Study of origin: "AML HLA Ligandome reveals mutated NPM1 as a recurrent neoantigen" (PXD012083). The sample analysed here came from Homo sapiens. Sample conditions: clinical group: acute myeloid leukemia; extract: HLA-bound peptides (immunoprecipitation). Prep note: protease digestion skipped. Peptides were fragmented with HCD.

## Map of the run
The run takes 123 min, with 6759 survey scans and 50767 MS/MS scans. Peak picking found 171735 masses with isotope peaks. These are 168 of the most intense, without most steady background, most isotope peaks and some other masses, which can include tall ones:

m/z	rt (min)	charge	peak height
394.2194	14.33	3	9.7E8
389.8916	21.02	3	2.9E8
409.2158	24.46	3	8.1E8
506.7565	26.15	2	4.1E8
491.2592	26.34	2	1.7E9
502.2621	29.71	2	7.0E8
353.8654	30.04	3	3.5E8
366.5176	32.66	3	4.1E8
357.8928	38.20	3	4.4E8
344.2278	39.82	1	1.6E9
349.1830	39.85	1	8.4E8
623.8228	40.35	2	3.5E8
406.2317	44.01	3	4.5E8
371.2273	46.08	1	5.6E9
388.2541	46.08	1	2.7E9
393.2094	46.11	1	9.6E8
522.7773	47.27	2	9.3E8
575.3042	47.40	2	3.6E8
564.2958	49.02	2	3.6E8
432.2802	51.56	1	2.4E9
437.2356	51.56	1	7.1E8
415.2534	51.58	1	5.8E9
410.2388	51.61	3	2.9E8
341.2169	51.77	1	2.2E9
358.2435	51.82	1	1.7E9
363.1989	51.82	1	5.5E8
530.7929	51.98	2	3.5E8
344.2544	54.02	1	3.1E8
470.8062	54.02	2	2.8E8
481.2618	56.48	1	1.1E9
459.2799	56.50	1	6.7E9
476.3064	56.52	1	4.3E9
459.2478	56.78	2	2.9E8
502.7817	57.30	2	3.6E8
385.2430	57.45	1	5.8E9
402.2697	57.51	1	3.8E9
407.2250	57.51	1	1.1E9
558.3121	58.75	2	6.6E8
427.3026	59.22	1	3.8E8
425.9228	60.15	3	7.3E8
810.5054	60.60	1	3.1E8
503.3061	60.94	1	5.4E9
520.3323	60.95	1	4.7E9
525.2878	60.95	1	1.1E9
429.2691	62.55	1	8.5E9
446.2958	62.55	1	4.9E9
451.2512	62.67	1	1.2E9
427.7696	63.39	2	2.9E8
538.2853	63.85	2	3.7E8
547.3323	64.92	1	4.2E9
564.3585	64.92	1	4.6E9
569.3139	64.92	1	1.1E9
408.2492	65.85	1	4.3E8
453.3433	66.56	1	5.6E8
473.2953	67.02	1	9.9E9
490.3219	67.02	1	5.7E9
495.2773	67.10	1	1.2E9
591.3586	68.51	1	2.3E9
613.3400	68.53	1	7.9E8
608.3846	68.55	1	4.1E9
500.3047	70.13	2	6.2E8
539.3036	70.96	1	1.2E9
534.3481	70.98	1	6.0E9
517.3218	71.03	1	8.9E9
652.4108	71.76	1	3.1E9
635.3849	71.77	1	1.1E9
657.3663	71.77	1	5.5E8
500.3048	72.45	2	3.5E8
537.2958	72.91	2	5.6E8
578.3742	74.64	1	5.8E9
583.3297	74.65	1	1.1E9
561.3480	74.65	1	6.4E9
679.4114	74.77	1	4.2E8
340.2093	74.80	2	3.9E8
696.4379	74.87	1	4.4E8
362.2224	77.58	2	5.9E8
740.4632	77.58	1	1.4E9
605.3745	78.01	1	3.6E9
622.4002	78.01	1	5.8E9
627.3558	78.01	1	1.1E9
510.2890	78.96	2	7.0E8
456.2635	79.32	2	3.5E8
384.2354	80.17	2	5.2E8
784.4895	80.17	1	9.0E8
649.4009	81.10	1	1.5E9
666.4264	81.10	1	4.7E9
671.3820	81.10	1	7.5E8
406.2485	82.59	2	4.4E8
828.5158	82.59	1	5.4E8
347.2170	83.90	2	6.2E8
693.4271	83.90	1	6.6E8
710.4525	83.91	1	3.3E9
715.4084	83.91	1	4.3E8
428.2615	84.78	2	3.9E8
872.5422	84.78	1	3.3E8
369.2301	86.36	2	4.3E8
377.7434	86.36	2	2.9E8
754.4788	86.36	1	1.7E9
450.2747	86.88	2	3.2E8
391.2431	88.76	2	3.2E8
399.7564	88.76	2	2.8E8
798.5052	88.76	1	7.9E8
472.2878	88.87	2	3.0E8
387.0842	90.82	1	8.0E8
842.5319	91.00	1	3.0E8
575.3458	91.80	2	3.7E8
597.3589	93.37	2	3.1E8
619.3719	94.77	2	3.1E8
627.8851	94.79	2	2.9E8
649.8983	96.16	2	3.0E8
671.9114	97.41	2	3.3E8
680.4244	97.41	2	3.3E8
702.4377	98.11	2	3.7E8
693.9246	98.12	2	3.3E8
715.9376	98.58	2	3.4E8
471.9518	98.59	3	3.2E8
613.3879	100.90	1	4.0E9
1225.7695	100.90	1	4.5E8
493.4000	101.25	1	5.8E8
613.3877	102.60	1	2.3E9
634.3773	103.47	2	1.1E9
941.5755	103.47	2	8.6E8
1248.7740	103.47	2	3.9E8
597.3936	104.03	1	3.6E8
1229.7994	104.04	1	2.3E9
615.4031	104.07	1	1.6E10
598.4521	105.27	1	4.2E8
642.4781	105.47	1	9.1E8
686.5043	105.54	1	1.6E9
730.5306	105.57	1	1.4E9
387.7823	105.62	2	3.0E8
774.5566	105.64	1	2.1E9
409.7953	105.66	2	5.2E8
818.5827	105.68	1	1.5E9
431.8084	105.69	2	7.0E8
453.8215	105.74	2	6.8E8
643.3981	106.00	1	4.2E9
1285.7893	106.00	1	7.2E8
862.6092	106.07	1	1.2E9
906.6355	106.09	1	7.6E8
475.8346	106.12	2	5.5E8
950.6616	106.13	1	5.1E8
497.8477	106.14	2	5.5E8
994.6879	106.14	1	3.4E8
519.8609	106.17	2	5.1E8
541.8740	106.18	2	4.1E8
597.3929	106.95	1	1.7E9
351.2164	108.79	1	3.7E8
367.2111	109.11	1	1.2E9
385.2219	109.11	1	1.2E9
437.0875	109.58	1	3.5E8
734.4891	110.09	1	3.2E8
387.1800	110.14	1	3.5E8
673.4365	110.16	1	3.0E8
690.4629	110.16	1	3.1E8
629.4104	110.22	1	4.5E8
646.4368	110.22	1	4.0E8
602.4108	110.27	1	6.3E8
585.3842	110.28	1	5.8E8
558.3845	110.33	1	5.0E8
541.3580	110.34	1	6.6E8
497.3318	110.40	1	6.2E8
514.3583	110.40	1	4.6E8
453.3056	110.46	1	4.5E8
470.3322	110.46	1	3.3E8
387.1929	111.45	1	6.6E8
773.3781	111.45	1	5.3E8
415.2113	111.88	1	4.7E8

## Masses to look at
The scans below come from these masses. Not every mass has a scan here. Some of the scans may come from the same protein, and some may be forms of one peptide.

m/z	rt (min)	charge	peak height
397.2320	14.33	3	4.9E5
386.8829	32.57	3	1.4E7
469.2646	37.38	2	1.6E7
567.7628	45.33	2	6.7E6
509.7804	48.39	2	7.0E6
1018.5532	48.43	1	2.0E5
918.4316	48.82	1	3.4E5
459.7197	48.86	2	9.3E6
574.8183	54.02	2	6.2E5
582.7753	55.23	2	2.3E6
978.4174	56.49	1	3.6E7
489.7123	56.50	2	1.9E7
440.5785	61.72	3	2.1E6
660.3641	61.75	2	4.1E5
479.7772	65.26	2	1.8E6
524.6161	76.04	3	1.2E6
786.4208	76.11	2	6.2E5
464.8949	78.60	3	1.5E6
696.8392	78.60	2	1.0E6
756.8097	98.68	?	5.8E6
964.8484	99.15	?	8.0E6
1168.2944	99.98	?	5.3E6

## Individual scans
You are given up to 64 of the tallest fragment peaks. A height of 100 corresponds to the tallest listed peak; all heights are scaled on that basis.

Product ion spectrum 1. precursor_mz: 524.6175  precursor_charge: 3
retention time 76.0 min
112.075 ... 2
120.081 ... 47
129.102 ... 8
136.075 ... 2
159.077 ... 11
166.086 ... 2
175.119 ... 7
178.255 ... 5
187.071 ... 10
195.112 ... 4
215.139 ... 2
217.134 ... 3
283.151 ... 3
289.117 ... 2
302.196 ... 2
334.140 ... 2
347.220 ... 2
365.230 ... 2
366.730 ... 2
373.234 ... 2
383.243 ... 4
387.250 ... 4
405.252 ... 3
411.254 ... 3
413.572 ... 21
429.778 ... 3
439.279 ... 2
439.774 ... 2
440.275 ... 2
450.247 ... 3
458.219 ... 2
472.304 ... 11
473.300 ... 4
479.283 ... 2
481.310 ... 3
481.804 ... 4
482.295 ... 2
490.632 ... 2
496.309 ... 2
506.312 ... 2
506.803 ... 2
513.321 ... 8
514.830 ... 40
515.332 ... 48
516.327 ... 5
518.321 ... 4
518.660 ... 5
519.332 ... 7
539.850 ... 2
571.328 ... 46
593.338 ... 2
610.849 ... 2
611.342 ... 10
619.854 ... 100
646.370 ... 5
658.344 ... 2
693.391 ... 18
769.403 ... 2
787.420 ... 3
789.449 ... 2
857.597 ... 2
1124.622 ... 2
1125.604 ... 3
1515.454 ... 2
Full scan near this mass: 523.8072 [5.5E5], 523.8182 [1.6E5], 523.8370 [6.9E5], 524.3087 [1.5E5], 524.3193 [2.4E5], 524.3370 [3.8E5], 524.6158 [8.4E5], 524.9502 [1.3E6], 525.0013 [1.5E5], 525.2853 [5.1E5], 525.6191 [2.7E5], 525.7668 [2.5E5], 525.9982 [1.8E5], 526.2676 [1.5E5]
ID: DAFPPLREPVFQR
Probability correct: 0.95
Source protein: Small ribosomal subunit protein mS23 (MRPS23, Q9Y3D9)
Interpreted peaks: 120.081 Imm-F | 159.077 a2 | 175.119 y1 | 187.071 b2 | 195.112 internal-PP | 334.140 b3 | 413.572 y10³⁺ | 450.247 y3 | 571.328 y9²⁺ | 593.338 internal-PPLRE | 610.849 y10-H2O²⁺ | 611.342 y10-NH3²⁺ | 619.854 y10²⁺ | 646.370 y5 | 693.391 y11²⁺ | 1124.622 y9-NH3

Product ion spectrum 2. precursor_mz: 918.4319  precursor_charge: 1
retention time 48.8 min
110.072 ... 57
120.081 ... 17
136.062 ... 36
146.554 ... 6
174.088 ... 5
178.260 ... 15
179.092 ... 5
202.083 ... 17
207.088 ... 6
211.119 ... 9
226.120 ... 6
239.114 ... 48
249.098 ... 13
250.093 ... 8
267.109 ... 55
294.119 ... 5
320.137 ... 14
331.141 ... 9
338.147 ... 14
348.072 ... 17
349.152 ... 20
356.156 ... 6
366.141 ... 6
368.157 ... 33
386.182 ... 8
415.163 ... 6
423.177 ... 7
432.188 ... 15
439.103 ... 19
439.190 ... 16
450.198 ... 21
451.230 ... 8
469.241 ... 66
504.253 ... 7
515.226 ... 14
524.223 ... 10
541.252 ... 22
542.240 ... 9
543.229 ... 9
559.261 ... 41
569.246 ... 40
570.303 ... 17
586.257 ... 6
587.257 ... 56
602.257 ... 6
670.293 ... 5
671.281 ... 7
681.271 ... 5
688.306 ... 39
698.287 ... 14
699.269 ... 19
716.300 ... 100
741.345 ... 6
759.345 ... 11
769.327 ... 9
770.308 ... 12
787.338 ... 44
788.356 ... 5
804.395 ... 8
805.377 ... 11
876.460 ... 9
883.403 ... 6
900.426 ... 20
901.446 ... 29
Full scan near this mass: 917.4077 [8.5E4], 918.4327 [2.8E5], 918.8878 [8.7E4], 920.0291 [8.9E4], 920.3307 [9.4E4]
ID: NSFTHEAL
Probability correct: 0.99
Source protein: Signal recognition particle receptor subunit alpha (SRPRA, P08240)
Interpreted peaks: 110.072 Imm-H | 120.081 Imm-F | 174.088 a2 | 202.083 b2 | 211.119 internal-TH-CO | 239.114 internal-TH | 249.098 internal-HE-H2O | 267.109 internal-HE | 320.137 internal-HEA-H2O | 338.147 internal-HEA | 349.152 b3 | 368.157 internal-THE | 386.182 internal-FTH | 432.188 b4-H2O | 450.198 b4 | 451.230 y4-H2O | 469.241 y4 | 515.226 internal-FTHE | 559.261 a5 | 569.246 b5-H2O | 587.257 b5 | 688.306 a6 | 698.287 b6-H2O | 699.269 b6-NH3 | 716.300 b6 | 759.345 a7 | 769.327 b7-H2O | 770.308 b7-NH3 | 787.338 b7 | 804.395 y7 | 900.426 prec-H2O

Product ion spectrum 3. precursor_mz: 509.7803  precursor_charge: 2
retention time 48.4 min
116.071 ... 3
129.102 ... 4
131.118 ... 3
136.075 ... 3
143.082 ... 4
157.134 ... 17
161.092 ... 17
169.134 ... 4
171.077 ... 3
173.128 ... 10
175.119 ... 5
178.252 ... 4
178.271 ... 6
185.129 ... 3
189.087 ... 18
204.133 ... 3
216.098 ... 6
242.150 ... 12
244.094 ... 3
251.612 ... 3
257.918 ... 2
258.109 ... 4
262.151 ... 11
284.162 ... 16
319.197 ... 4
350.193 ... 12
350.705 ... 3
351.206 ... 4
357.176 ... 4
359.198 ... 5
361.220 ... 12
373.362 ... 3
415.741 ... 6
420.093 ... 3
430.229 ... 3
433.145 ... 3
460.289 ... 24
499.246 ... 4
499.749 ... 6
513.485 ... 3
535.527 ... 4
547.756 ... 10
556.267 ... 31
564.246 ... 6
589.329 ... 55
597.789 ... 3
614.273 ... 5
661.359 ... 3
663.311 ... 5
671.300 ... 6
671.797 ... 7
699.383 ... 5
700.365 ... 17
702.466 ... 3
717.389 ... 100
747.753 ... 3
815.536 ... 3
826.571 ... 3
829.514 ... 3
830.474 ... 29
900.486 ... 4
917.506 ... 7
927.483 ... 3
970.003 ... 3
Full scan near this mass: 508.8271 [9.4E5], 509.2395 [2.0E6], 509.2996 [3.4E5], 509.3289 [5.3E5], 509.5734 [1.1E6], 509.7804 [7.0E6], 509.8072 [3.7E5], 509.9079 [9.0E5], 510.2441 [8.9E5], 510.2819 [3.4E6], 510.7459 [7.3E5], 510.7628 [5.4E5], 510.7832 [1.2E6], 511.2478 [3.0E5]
ID: TSIQEVVSR
Probability correct: 0.99
Source protein: MAP7 domain-containing protein 3 (MAP7D3, Q8IWC1)
Interpreted peaks: 161.092 a2 | 171.077 b2-H2O | 175.119 y1 | 189.087 b2 | 242.150 internal-IQ | 258.109 internal-QE | 262.151 y2 | 284.162 b3-H2O | 350.193 y6-H2O²⁺ | 357.176 internal-QEV | 359.198 y6²⁺ | 361.220 y3 | 415.741 y7²⁺ | 430.229 b4 | 460.289 y4 | 589.329 y5 | 699.383 y6-H2O | 700.365 y6-NH3 | 717.389 y6 | 830.474 y7 | 900.486 y8-NH3 | 917.506 y8

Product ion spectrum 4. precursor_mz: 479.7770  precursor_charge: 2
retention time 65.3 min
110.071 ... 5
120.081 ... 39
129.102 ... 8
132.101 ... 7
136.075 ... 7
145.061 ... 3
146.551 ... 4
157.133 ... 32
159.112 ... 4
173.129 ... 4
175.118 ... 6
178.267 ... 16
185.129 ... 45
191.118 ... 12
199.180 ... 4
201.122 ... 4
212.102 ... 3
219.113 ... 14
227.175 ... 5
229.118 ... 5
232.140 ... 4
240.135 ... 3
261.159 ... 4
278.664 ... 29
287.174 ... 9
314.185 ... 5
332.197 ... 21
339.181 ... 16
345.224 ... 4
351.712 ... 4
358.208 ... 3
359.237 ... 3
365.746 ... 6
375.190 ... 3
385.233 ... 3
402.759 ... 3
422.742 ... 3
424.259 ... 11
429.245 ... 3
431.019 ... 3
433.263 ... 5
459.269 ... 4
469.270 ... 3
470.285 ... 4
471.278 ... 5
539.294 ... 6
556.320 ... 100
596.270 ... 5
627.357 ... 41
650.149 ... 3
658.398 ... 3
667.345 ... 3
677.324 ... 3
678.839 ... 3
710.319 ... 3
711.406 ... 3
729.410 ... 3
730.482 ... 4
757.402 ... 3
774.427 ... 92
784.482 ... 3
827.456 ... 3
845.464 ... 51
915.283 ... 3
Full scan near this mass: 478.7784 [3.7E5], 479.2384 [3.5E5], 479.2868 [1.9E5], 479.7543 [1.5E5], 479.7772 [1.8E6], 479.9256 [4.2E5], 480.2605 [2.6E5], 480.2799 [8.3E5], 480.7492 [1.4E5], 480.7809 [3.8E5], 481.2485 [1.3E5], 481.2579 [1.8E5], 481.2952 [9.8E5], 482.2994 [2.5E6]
ID: IAFAPNLGR
Probability correct: 0.99
Source protein: Nucleoporin SEH1 (SEH1L, Q96EE3)
Interpreted peaks: 120.081 Imm-F | 157.133 a2 | 175.118 y1 | 185.129 b2 | 191.118 internal-AF-CO | 212.102 internal-PN | 219.113 internal-AF | 232.140 y2 | 278.664 y5²⁺ | 314.185 y6²⁺ | 332.197 b3 | 345.224 y3 | 459.269 y4 | 539.294 y5-NH3 | 556.320 y5 | 627.357 y6 | 757.402 y7-NH3 | 774.427 y7 | 845.464 y8

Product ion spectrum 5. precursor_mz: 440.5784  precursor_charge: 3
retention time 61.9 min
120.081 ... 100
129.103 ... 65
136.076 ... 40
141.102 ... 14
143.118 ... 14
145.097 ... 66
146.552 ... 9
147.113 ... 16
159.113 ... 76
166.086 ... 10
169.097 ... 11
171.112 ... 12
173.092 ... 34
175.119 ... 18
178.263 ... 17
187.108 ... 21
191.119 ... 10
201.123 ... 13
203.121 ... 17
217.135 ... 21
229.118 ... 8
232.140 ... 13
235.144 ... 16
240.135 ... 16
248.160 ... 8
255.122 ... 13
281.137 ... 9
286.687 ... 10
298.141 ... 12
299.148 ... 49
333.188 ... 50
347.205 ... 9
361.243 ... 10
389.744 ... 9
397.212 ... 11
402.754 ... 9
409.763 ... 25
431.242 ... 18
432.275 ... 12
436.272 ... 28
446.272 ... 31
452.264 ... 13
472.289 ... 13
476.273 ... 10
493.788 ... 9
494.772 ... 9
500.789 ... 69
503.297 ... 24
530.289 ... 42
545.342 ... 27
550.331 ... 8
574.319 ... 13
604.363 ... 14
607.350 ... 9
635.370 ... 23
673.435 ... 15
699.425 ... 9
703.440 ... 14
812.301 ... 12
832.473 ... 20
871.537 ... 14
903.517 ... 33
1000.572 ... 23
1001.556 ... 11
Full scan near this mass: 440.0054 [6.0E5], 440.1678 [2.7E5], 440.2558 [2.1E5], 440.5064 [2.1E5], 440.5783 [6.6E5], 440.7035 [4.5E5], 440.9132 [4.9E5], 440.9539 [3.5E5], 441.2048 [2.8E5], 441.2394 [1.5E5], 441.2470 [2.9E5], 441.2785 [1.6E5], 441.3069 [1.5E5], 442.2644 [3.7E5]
ID: TAFPAEVKDLTK
Probability correct: 0.99
Source protein: Dedicator of cytokinesis protein 11 (DOCK11, Q5JSL3)
Interpreted peaks: 120.081 Imm-F | 129.103 y1-H2O | 145.097 a2 | 147.113 y1 | 173.092 b2 | 248.160 y2 | 298.141 internal-PAE | 361.243 y3 | 397.212 internal-PAEV | 452.264 y8²⁺ | 476.273 y4 | 500.789 y9²⁺ | 574.319 y10²⁺ | 604.363 y5 | 703.440 y6 | 832.473 y7 | 903.517 y8 | 1000.572 y9

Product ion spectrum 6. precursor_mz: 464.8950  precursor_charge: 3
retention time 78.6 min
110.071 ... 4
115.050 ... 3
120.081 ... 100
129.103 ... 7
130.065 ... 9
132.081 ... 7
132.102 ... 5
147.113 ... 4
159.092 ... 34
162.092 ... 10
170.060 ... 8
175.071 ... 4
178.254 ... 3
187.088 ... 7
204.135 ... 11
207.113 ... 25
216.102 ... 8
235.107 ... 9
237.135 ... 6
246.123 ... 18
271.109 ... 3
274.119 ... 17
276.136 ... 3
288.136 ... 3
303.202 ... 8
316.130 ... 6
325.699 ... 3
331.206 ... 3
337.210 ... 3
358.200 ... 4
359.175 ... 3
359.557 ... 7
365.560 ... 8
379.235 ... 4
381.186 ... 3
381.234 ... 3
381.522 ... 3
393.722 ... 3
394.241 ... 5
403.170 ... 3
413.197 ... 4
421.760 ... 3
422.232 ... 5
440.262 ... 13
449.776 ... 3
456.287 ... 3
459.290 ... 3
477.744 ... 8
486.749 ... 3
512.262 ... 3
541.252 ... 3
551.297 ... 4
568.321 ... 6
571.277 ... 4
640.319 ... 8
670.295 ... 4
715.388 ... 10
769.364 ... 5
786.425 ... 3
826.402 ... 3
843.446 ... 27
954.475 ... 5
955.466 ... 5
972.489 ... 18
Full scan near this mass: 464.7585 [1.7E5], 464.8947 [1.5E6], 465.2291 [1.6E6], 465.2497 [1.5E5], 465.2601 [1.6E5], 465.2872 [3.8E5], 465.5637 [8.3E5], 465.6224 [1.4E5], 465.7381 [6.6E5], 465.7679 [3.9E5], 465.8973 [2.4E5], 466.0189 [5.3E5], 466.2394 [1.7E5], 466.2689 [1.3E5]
ID: FSWEGAFQHVGK
Probability correct: 0.99
Source protein: Elongation factor 1-gamma (EEF1G, P26641)
Interpreted peaks: 110.071 Imm-H | 120.081 Imm-F | 129.103 y1-H2O | 147.113 y1 | 159.092 Imm-W | 204.135 y2 | 207.113 a2 | 235.107 b2 | 237.135 internal-HV | 246.123 internal-SW-CO | 274.119 internal-SW | 276.136 internal-FQ | 288.136 internal-WE-CO | 303.202 y3 | 316.130 internal-WE | 358.200 y6²⁺ | 413.197 internal-FQH | 440.262 y4 | 477.744 y9-H2O²⁺ | 486.749 y9²⁺ | 512.262 internal-FQHV | 551.297 y5-NH3 | 568.321 y5 | 571.277 y10-NH3²⁺ | 715.388 y6 | 786.425 y7 | 843.446 y8 | 954.475 y9-H2O | 955.466 y9-NH3 | 972.489 y9

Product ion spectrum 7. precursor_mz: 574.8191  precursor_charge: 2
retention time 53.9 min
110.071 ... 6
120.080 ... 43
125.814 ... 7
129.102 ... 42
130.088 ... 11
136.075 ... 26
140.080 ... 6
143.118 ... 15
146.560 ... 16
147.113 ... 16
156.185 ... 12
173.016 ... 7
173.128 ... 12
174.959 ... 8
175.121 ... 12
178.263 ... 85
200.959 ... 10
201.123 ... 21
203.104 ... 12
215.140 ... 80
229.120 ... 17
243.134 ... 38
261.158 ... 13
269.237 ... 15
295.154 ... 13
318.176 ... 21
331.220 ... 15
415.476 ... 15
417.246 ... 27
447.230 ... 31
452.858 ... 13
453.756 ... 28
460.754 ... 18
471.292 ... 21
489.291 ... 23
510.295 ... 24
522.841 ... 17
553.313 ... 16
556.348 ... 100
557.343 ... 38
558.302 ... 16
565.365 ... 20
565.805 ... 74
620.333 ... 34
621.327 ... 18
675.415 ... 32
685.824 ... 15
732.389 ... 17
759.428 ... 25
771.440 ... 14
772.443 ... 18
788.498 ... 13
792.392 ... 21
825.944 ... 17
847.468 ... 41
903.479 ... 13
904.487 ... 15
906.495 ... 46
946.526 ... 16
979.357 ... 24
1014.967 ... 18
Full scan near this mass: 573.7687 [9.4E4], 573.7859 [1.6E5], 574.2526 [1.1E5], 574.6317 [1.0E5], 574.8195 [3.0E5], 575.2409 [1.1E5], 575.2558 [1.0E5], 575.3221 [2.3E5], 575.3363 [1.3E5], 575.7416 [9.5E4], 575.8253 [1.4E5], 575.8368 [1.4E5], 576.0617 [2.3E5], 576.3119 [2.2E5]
ID: ELFDKVVGNK
Probability correct: 0.99
Source protein: Serine/threonine-protein kinase Chk2 (CHEK2, O96017)
Interpreted peaks: 120.080 Imm-F | 129.102 y1-H2O | 130.088 y1-NH3 | 147.113 y1 | 215.140 a2 | 243.134 b2 | 261.158 y2 | 318.176 y3 | 417.246 y4 | 453.756 y8²⁺ | 510.295 y9²⁺ | 565.805 prec-H2O²⁺ | 732.389 b6 | 759.428 y7 | 906.495 y8

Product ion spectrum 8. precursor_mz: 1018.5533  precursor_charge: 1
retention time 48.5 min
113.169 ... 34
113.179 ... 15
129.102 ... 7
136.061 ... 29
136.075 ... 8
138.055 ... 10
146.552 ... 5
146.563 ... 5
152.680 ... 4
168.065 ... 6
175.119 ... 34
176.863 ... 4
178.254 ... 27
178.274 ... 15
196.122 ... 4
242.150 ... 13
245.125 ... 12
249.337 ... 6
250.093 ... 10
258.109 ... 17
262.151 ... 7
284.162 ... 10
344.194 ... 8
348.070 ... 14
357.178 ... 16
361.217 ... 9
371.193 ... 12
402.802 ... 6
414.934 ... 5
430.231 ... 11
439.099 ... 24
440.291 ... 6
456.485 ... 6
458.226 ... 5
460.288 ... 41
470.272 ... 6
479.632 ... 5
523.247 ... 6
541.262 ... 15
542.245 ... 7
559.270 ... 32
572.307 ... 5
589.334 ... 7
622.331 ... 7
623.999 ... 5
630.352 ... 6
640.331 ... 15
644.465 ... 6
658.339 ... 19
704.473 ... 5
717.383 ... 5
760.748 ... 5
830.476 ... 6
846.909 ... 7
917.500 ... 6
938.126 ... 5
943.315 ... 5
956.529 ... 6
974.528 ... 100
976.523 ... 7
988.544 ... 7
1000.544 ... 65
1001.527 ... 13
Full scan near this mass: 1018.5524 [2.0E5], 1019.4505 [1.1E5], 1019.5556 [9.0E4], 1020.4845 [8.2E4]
Same neutral mass as scan 3, at another charge and at about the same time. Shared peaks include that scan's y1, y2, y3, y4, y5, y6, y7 and y8.
ID: TSIQEVVSR
Probability correct: 0.99
Source protein: MAP7 domain-containing protein 3 (MAP7D3, Q8IWC1)
Interpreted peaks: 175.119 y1 | 262.151 y2 | 357.178 internal-QEV | 361.217 y3 | 371.193 internal-IQE | 430.231 b4 | 458.226 internal-SIQE | 460.288 y4 | 541.262 b5-H2O | 542.245 b5-NH3 | 559.270 b5 | 572.307 y5-NH3 | 589.334 y5 | 640.331 b6-H2O | 658.339 b6 | 717.383 y6 | 830.476 y7 | 917.500 y8 | 1000.544 prec-H2O | 1001.527 prec-NH3

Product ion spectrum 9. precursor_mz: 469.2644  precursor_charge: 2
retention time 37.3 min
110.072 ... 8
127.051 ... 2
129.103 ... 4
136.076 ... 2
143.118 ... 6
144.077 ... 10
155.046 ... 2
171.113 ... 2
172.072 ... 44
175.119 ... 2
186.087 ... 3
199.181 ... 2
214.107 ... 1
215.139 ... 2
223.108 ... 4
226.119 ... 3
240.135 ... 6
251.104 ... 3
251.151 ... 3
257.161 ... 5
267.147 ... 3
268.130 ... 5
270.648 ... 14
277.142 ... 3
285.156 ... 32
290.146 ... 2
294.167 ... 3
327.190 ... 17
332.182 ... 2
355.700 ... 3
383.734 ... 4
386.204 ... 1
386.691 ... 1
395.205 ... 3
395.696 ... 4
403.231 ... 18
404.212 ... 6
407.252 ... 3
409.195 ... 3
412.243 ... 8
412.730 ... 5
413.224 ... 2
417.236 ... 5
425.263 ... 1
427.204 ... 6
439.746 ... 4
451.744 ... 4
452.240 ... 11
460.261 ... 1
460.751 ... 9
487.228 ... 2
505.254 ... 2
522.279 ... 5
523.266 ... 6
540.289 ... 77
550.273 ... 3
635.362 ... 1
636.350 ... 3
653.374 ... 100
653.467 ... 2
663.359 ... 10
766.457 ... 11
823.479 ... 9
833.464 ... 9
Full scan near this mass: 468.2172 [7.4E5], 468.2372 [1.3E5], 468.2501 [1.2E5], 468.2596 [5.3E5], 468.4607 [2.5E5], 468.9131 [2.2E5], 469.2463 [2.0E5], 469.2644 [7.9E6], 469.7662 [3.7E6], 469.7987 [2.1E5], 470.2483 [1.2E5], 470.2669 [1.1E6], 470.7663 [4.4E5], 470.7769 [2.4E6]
ID: NGIIHRDL
Probability correct: 0.99
Source protein: Serine/threonine-protein kinase Chk2 (CHEK2, O96017)
Interpreted peaks: 110.072 Imm-H | 143.118 internal-GI-CO | 144.077 a2 | 155.046 b2-NH3 | 171.113 internal-GI | 172.072 b2 | 251.151 internal-IH | 257.161 a3 | 267.147 b3-H2O | 268.130 b3-NH3 | 270.648 y4²⁺ | 285.156 b3 | 294.167 internal-HR | 327.190 y5²⁺ | 383.734 y6²⁺ | 386.204 y3-NH3 | 395.205 b7-NH3²⁺ | 403.231 y3 | 407.252 internal-IHR | 409.195 internal-HRD | 412.243 y7²⁺ | 460.261 prec-H2O²⁺ | 460.751 prec-NH3²⁺ | 522.279 y4-H2O | 523.266 y4-NH3 | 540.289 y4 | 635.362 y5-H2O | 636.350 y5-NH3 | 653.374 y5 | 766.457 y6 | 823.479 y7

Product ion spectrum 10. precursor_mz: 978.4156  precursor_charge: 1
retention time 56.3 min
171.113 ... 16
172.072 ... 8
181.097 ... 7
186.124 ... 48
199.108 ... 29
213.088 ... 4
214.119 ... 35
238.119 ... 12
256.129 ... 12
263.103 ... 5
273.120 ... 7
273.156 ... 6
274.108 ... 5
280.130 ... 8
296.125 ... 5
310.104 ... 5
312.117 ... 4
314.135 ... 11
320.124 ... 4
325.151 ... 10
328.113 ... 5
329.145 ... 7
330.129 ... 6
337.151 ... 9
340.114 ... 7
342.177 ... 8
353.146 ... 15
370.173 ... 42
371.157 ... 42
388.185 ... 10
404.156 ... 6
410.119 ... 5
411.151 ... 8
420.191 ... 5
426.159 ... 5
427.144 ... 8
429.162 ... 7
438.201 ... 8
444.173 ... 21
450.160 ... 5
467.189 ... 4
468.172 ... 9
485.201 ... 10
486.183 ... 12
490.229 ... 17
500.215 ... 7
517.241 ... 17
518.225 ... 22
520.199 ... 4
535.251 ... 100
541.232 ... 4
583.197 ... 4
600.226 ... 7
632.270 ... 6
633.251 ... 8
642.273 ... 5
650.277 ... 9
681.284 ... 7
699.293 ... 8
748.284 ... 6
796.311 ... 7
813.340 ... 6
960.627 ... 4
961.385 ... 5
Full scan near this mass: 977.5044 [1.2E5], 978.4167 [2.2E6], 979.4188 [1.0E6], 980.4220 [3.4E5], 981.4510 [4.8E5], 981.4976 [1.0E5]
ID: NVDDPTGNF
Probability correct: 0.99
Source protein: Vesicular integral-membrane protein VIP36 (LMAN2, Q12907)
Interpreted peaks: 171.113 internal-PT-CO | 172.072 internal-GN | 181.097 internal-PT-H2O | 186.124 a2 | 199.108 internal-PT | 213.088 internal-DP | 214.119 b2 | 238.119 internal-PTG-H2O | 256.129 internal-PTG | 273.120 internal-TGN | 280.130 y2 | 296.125 internal-DPT-H2O | 314.135 internal-DPT | 328.113 internal-DDP | 329.145 b3 | 330.129 internal-VDD | 337.151 y3 | 370.173 internal-PTGN | 371.157 internal-DPTG | 420.191 y4-H2O | 426.159 b4-H2O | 427.144 b4-NH3 | 429.162 internal-DDPT | 438.201 y4 | 444.173 b4 | 517.241 y5-H2O | 518.225 y5-NH3 | 535.251 y5 | 632.270 y6-H2O | 633.251 y6-NH3 | 642.273 b6 | 650.277 y6 | 681.284 b7-H2O | 699.293 b7 | 748.284 y7-NH3 | 796.311 b8-NH3 | 813.340 b8 | 961.385 prec-NH3

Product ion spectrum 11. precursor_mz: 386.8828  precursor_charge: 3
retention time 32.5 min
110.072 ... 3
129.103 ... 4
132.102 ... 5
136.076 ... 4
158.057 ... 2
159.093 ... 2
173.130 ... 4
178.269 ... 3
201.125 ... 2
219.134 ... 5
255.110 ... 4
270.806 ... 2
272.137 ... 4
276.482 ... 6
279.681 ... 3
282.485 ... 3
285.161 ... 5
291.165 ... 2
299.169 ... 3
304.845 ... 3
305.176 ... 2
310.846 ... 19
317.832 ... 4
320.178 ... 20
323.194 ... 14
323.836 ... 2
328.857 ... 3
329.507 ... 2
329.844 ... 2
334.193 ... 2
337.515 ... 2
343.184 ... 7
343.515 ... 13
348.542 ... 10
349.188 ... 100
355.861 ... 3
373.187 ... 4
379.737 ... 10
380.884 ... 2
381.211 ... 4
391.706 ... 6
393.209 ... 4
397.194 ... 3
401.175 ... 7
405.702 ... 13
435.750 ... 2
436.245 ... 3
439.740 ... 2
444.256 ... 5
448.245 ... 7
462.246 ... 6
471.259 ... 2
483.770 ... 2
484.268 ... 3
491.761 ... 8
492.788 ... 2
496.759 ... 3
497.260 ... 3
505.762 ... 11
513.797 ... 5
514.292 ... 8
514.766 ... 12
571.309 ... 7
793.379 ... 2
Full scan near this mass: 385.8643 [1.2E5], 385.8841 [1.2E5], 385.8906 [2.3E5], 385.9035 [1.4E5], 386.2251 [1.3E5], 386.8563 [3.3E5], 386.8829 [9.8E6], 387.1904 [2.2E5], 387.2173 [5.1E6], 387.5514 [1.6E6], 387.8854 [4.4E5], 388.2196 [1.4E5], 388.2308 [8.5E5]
ID: DRENRRISI
Probability correct: 0.98
Source protein: Nuclear RNA export factor 1 (NXF1, Q9UBU9)
Interpreted peaks: 132.102 y1 | 201.125 y2-H2O | 219.134 y2 | 255.110 b2-NH3 | 272.137 b2 | 348.542 y8³⁺ | 373.187 a3 | 379.737 y6²⁺ | 380.884 prec-H2O³⁺ | 381.211 prec-NH3³⁺ | 401.175 b3 | 405.702 b6-NH3²⁺ | 435.750 y7-NH3²⁺ | 444.256 y7²⁺ | 462.246 b7-NH3²⁺ | 505.762 b8-NH3²⁺ | 513.797 y8-NH3²⁺

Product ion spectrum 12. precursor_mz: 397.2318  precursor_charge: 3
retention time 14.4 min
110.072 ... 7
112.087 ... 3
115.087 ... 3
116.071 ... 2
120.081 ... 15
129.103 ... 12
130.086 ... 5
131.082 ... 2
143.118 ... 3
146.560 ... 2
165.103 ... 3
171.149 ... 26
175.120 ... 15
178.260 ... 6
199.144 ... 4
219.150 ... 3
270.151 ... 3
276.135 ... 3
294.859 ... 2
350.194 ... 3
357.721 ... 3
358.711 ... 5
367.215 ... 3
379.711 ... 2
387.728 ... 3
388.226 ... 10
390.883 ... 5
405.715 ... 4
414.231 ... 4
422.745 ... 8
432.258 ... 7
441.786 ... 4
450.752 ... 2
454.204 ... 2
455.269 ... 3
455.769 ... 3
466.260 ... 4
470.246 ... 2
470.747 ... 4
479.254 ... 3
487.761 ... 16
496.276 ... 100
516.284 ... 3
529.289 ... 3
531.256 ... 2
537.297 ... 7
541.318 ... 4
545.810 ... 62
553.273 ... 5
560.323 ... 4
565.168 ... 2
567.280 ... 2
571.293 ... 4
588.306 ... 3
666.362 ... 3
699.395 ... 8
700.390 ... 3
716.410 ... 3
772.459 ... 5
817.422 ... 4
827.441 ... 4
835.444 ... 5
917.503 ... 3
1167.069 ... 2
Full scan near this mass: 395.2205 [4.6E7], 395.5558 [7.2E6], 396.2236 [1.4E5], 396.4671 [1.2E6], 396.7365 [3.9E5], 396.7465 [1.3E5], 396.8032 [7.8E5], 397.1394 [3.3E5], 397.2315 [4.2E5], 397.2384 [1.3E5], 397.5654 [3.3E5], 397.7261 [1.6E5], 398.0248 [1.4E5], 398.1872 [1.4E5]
ID: VVFQKRQER
Probability correct: 0.99
Source protein: Vesicular integral-membrane protein VIP36 (LMAN2, Q12907)
Interpreted peaks: 112.087 Imm-R-NH3 | 120.081 Imm-F | 171.149 a2 | 175.120 y1 | 199.144 b2 | 276.135 internal-FQ | 350.194 y5-NH3²⁺ | 358.711 y5²⁺ | 414.231 y6-NH3²⁺ | 422.745 y6²⁺ | 487.761 y7-NH3²⁺ | 496.276 y7²⁺ | 537.297 y8-NH3²⁺ | 541.318 internal-QKRQ | 545.810 y8²⁺ | 571.293 y4-NH3 | 699.395 y5-NH3 | 716.410 y5 | 827.441 y6-NH3

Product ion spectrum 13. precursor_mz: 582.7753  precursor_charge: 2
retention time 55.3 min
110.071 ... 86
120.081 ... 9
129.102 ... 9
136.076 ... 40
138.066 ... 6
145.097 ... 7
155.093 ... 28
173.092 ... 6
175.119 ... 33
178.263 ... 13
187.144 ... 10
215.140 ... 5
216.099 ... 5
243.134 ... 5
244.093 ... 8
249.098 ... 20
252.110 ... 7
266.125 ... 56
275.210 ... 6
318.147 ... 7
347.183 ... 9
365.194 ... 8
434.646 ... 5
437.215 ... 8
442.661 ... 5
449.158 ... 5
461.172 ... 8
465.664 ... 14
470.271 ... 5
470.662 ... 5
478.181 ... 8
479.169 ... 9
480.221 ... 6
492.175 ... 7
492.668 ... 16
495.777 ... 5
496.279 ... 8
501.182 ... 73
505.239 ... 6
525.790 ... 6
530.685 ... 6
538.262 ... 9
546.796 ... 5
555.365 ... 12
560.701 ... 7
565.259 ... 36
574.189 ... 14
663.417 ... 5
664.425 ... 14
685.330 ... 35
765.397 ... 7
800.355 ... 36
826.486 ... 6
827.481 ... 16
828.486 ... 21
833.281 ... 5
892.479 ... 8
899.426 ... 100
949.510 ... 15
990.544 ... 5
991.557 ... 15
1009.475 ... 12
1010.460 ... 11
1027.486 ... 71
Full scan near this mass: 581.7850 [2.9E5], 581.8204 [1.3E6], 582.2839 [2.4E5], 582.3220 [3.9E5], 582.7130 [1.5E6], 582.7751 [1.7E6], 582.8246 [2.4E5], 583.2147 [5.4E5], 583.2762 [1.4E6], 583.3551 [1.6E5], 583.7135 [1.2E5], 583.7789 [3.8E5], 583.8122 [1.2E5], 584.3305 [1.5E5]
ID: HQVDFTFDR
Probability correct: 0.99
Source protein: Tumor necrosis factor alpha-induced protein 8-like protein 1 (TNFAIP8L1, Q8WVP5)
Interpreted peaks: 110.071 Imm-H | 120.081 Imm-F | 175.119 y1 | 249.098 b2-NH3 | 266.125 b2 | 347.183 b3-H2O | 365.194 b3 | 437.215 y3 | 480.221 b4 | 505.239 y8-H2O²⁺ | 538.262 y4 | 685.330 y5 | 800.355 y6 | 899.426 y7 | 1009.475 y8-H2O | 1010.460 y8-NH3 | 1027.486 y8

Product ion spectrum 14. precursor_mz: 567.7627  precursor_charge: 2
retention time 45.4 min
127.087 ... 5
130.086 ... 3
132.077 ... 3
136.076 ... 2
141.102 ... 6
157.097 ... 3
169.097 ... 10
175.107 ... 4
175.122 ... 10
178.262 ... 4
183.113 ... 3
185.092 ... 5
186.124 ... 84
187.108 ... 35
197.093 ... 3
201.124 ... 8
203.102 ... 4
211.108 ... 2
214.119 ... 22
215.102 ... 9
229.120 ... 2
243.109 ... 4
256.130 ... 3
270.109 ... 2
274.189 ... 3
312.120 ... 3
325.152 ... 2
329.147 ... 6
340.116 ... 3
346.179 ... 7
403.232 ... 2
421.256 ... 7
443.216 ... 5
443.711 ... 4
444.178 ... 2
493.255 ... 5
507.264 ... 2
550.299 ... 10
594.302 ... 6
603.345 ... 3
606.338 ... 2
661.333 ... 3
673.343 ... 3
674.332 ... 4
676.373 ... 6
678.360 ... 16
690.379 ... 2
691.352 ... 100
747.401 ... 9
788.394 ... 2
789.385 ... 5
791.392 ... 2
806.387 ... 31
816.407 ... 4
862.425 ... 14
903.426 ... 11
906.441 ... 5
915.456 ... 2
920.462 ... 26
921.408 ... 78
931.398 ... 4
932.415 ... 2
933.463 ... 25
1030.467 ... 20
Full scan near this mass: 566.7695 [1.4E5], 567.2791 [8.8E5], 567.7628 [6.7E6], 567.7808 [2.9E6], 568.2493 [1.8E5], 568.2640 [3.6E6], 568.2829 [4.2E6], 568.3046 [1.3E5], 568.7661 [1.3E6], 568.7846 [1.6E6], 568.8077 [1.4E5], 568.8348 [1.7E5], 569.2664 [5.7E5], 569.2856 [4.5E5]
Against scan 10, the neutral mass is about 156.10 Da heavier. The peaks in common include scan 10's b2, b3 and b4. Moved by the same mass: scan 10's y3 to 493.255 (y4 here), y4 to 594.302 (y5 here), y5 to 691.352 (y6 here), y6 to 806.387 (y7 here).
ID: NVDDPTGNFR
Probability correct: 0.99
Source protein: Vesicular integral-membrane protein VIP36 (LMAN2, Q12907)
Interpreted peaks: 175.122 y1 | 186.124 a2 | 187.108 internal-VD-CO | 197.093 b2-NH3 | 214.119 b2 | 215.102 internal-VD | 256.130 internal-PTG | 312.120 b3-NH3 | 329.147 b3 | 346.179 y6²⁺ | 444.178 b4 | 493.255 y4 | 594.302 y5 | 673.343 y6-H2O | 674.332 y6-NH3 | 691.352 y6 | 806.387 y7 | 921.408 y8

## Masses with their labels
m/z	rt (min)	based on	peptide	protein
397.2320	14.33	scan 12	VVFQKRQER	LMAN2
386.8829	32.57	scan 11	DRENRRISI	NXF1
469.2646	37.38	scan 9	NGIIHRDL	CHEK2
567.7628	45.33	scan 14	NVDDPTGNFR	LMAN2
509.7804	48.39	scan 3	TSIQEVVSR	MAP7D3
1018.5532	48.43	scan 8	TSIQEVVSR	MAP7D3
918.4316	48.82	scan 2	NSFTHEAL	SRPRA
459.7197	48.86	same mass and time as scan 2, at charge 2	NSFTHEAL	SRPRA
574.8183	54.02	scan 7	ELFDKVVGNK	CHEK2
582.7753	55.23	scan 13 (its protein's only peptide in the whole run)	HQVDFTFDR	TNFAIP8L1 (rests on one peptide)
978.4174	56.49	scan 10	NVDDPTGNF	LMAN2
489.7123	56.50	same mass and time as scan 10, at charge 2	NVDDPTGNF	LMAN2
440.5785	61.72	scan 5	TAFPAEVKDLTK	DOCK11
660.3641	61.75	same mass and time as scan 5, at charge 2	TAFPAEVKDLTK	DOCK11
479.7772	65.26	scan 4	IAFAPNLGR	SEH1L
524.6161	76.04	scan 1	DAFPPLREPVFQR	MRPS23
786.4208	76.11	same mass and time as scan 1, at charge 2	DAFPPLREPVFQR	MRPS23
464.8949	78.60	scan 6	FSWEGAFQHVGK	EEF1G
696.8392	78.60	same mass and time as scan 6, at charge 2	FSWEGAFQHVGK	EEF1G
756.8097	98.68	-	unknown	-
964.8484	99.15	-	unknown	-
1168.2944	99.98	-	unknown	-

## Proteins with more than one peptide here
- Scans 7 and 9: 2 peptides of Serine/threonine-protein kinase Chk2 (CHEK2, O96017). These scans cover residues 308-317 and 341-348 of its 543 residues.
- Scans 10, 12 and 14: 3 peptides of Vesicular integral-membrane protein VIP36 (LMAN2, Q12907). These scans cover residues 305-314 and 343-351 of its 356 residues.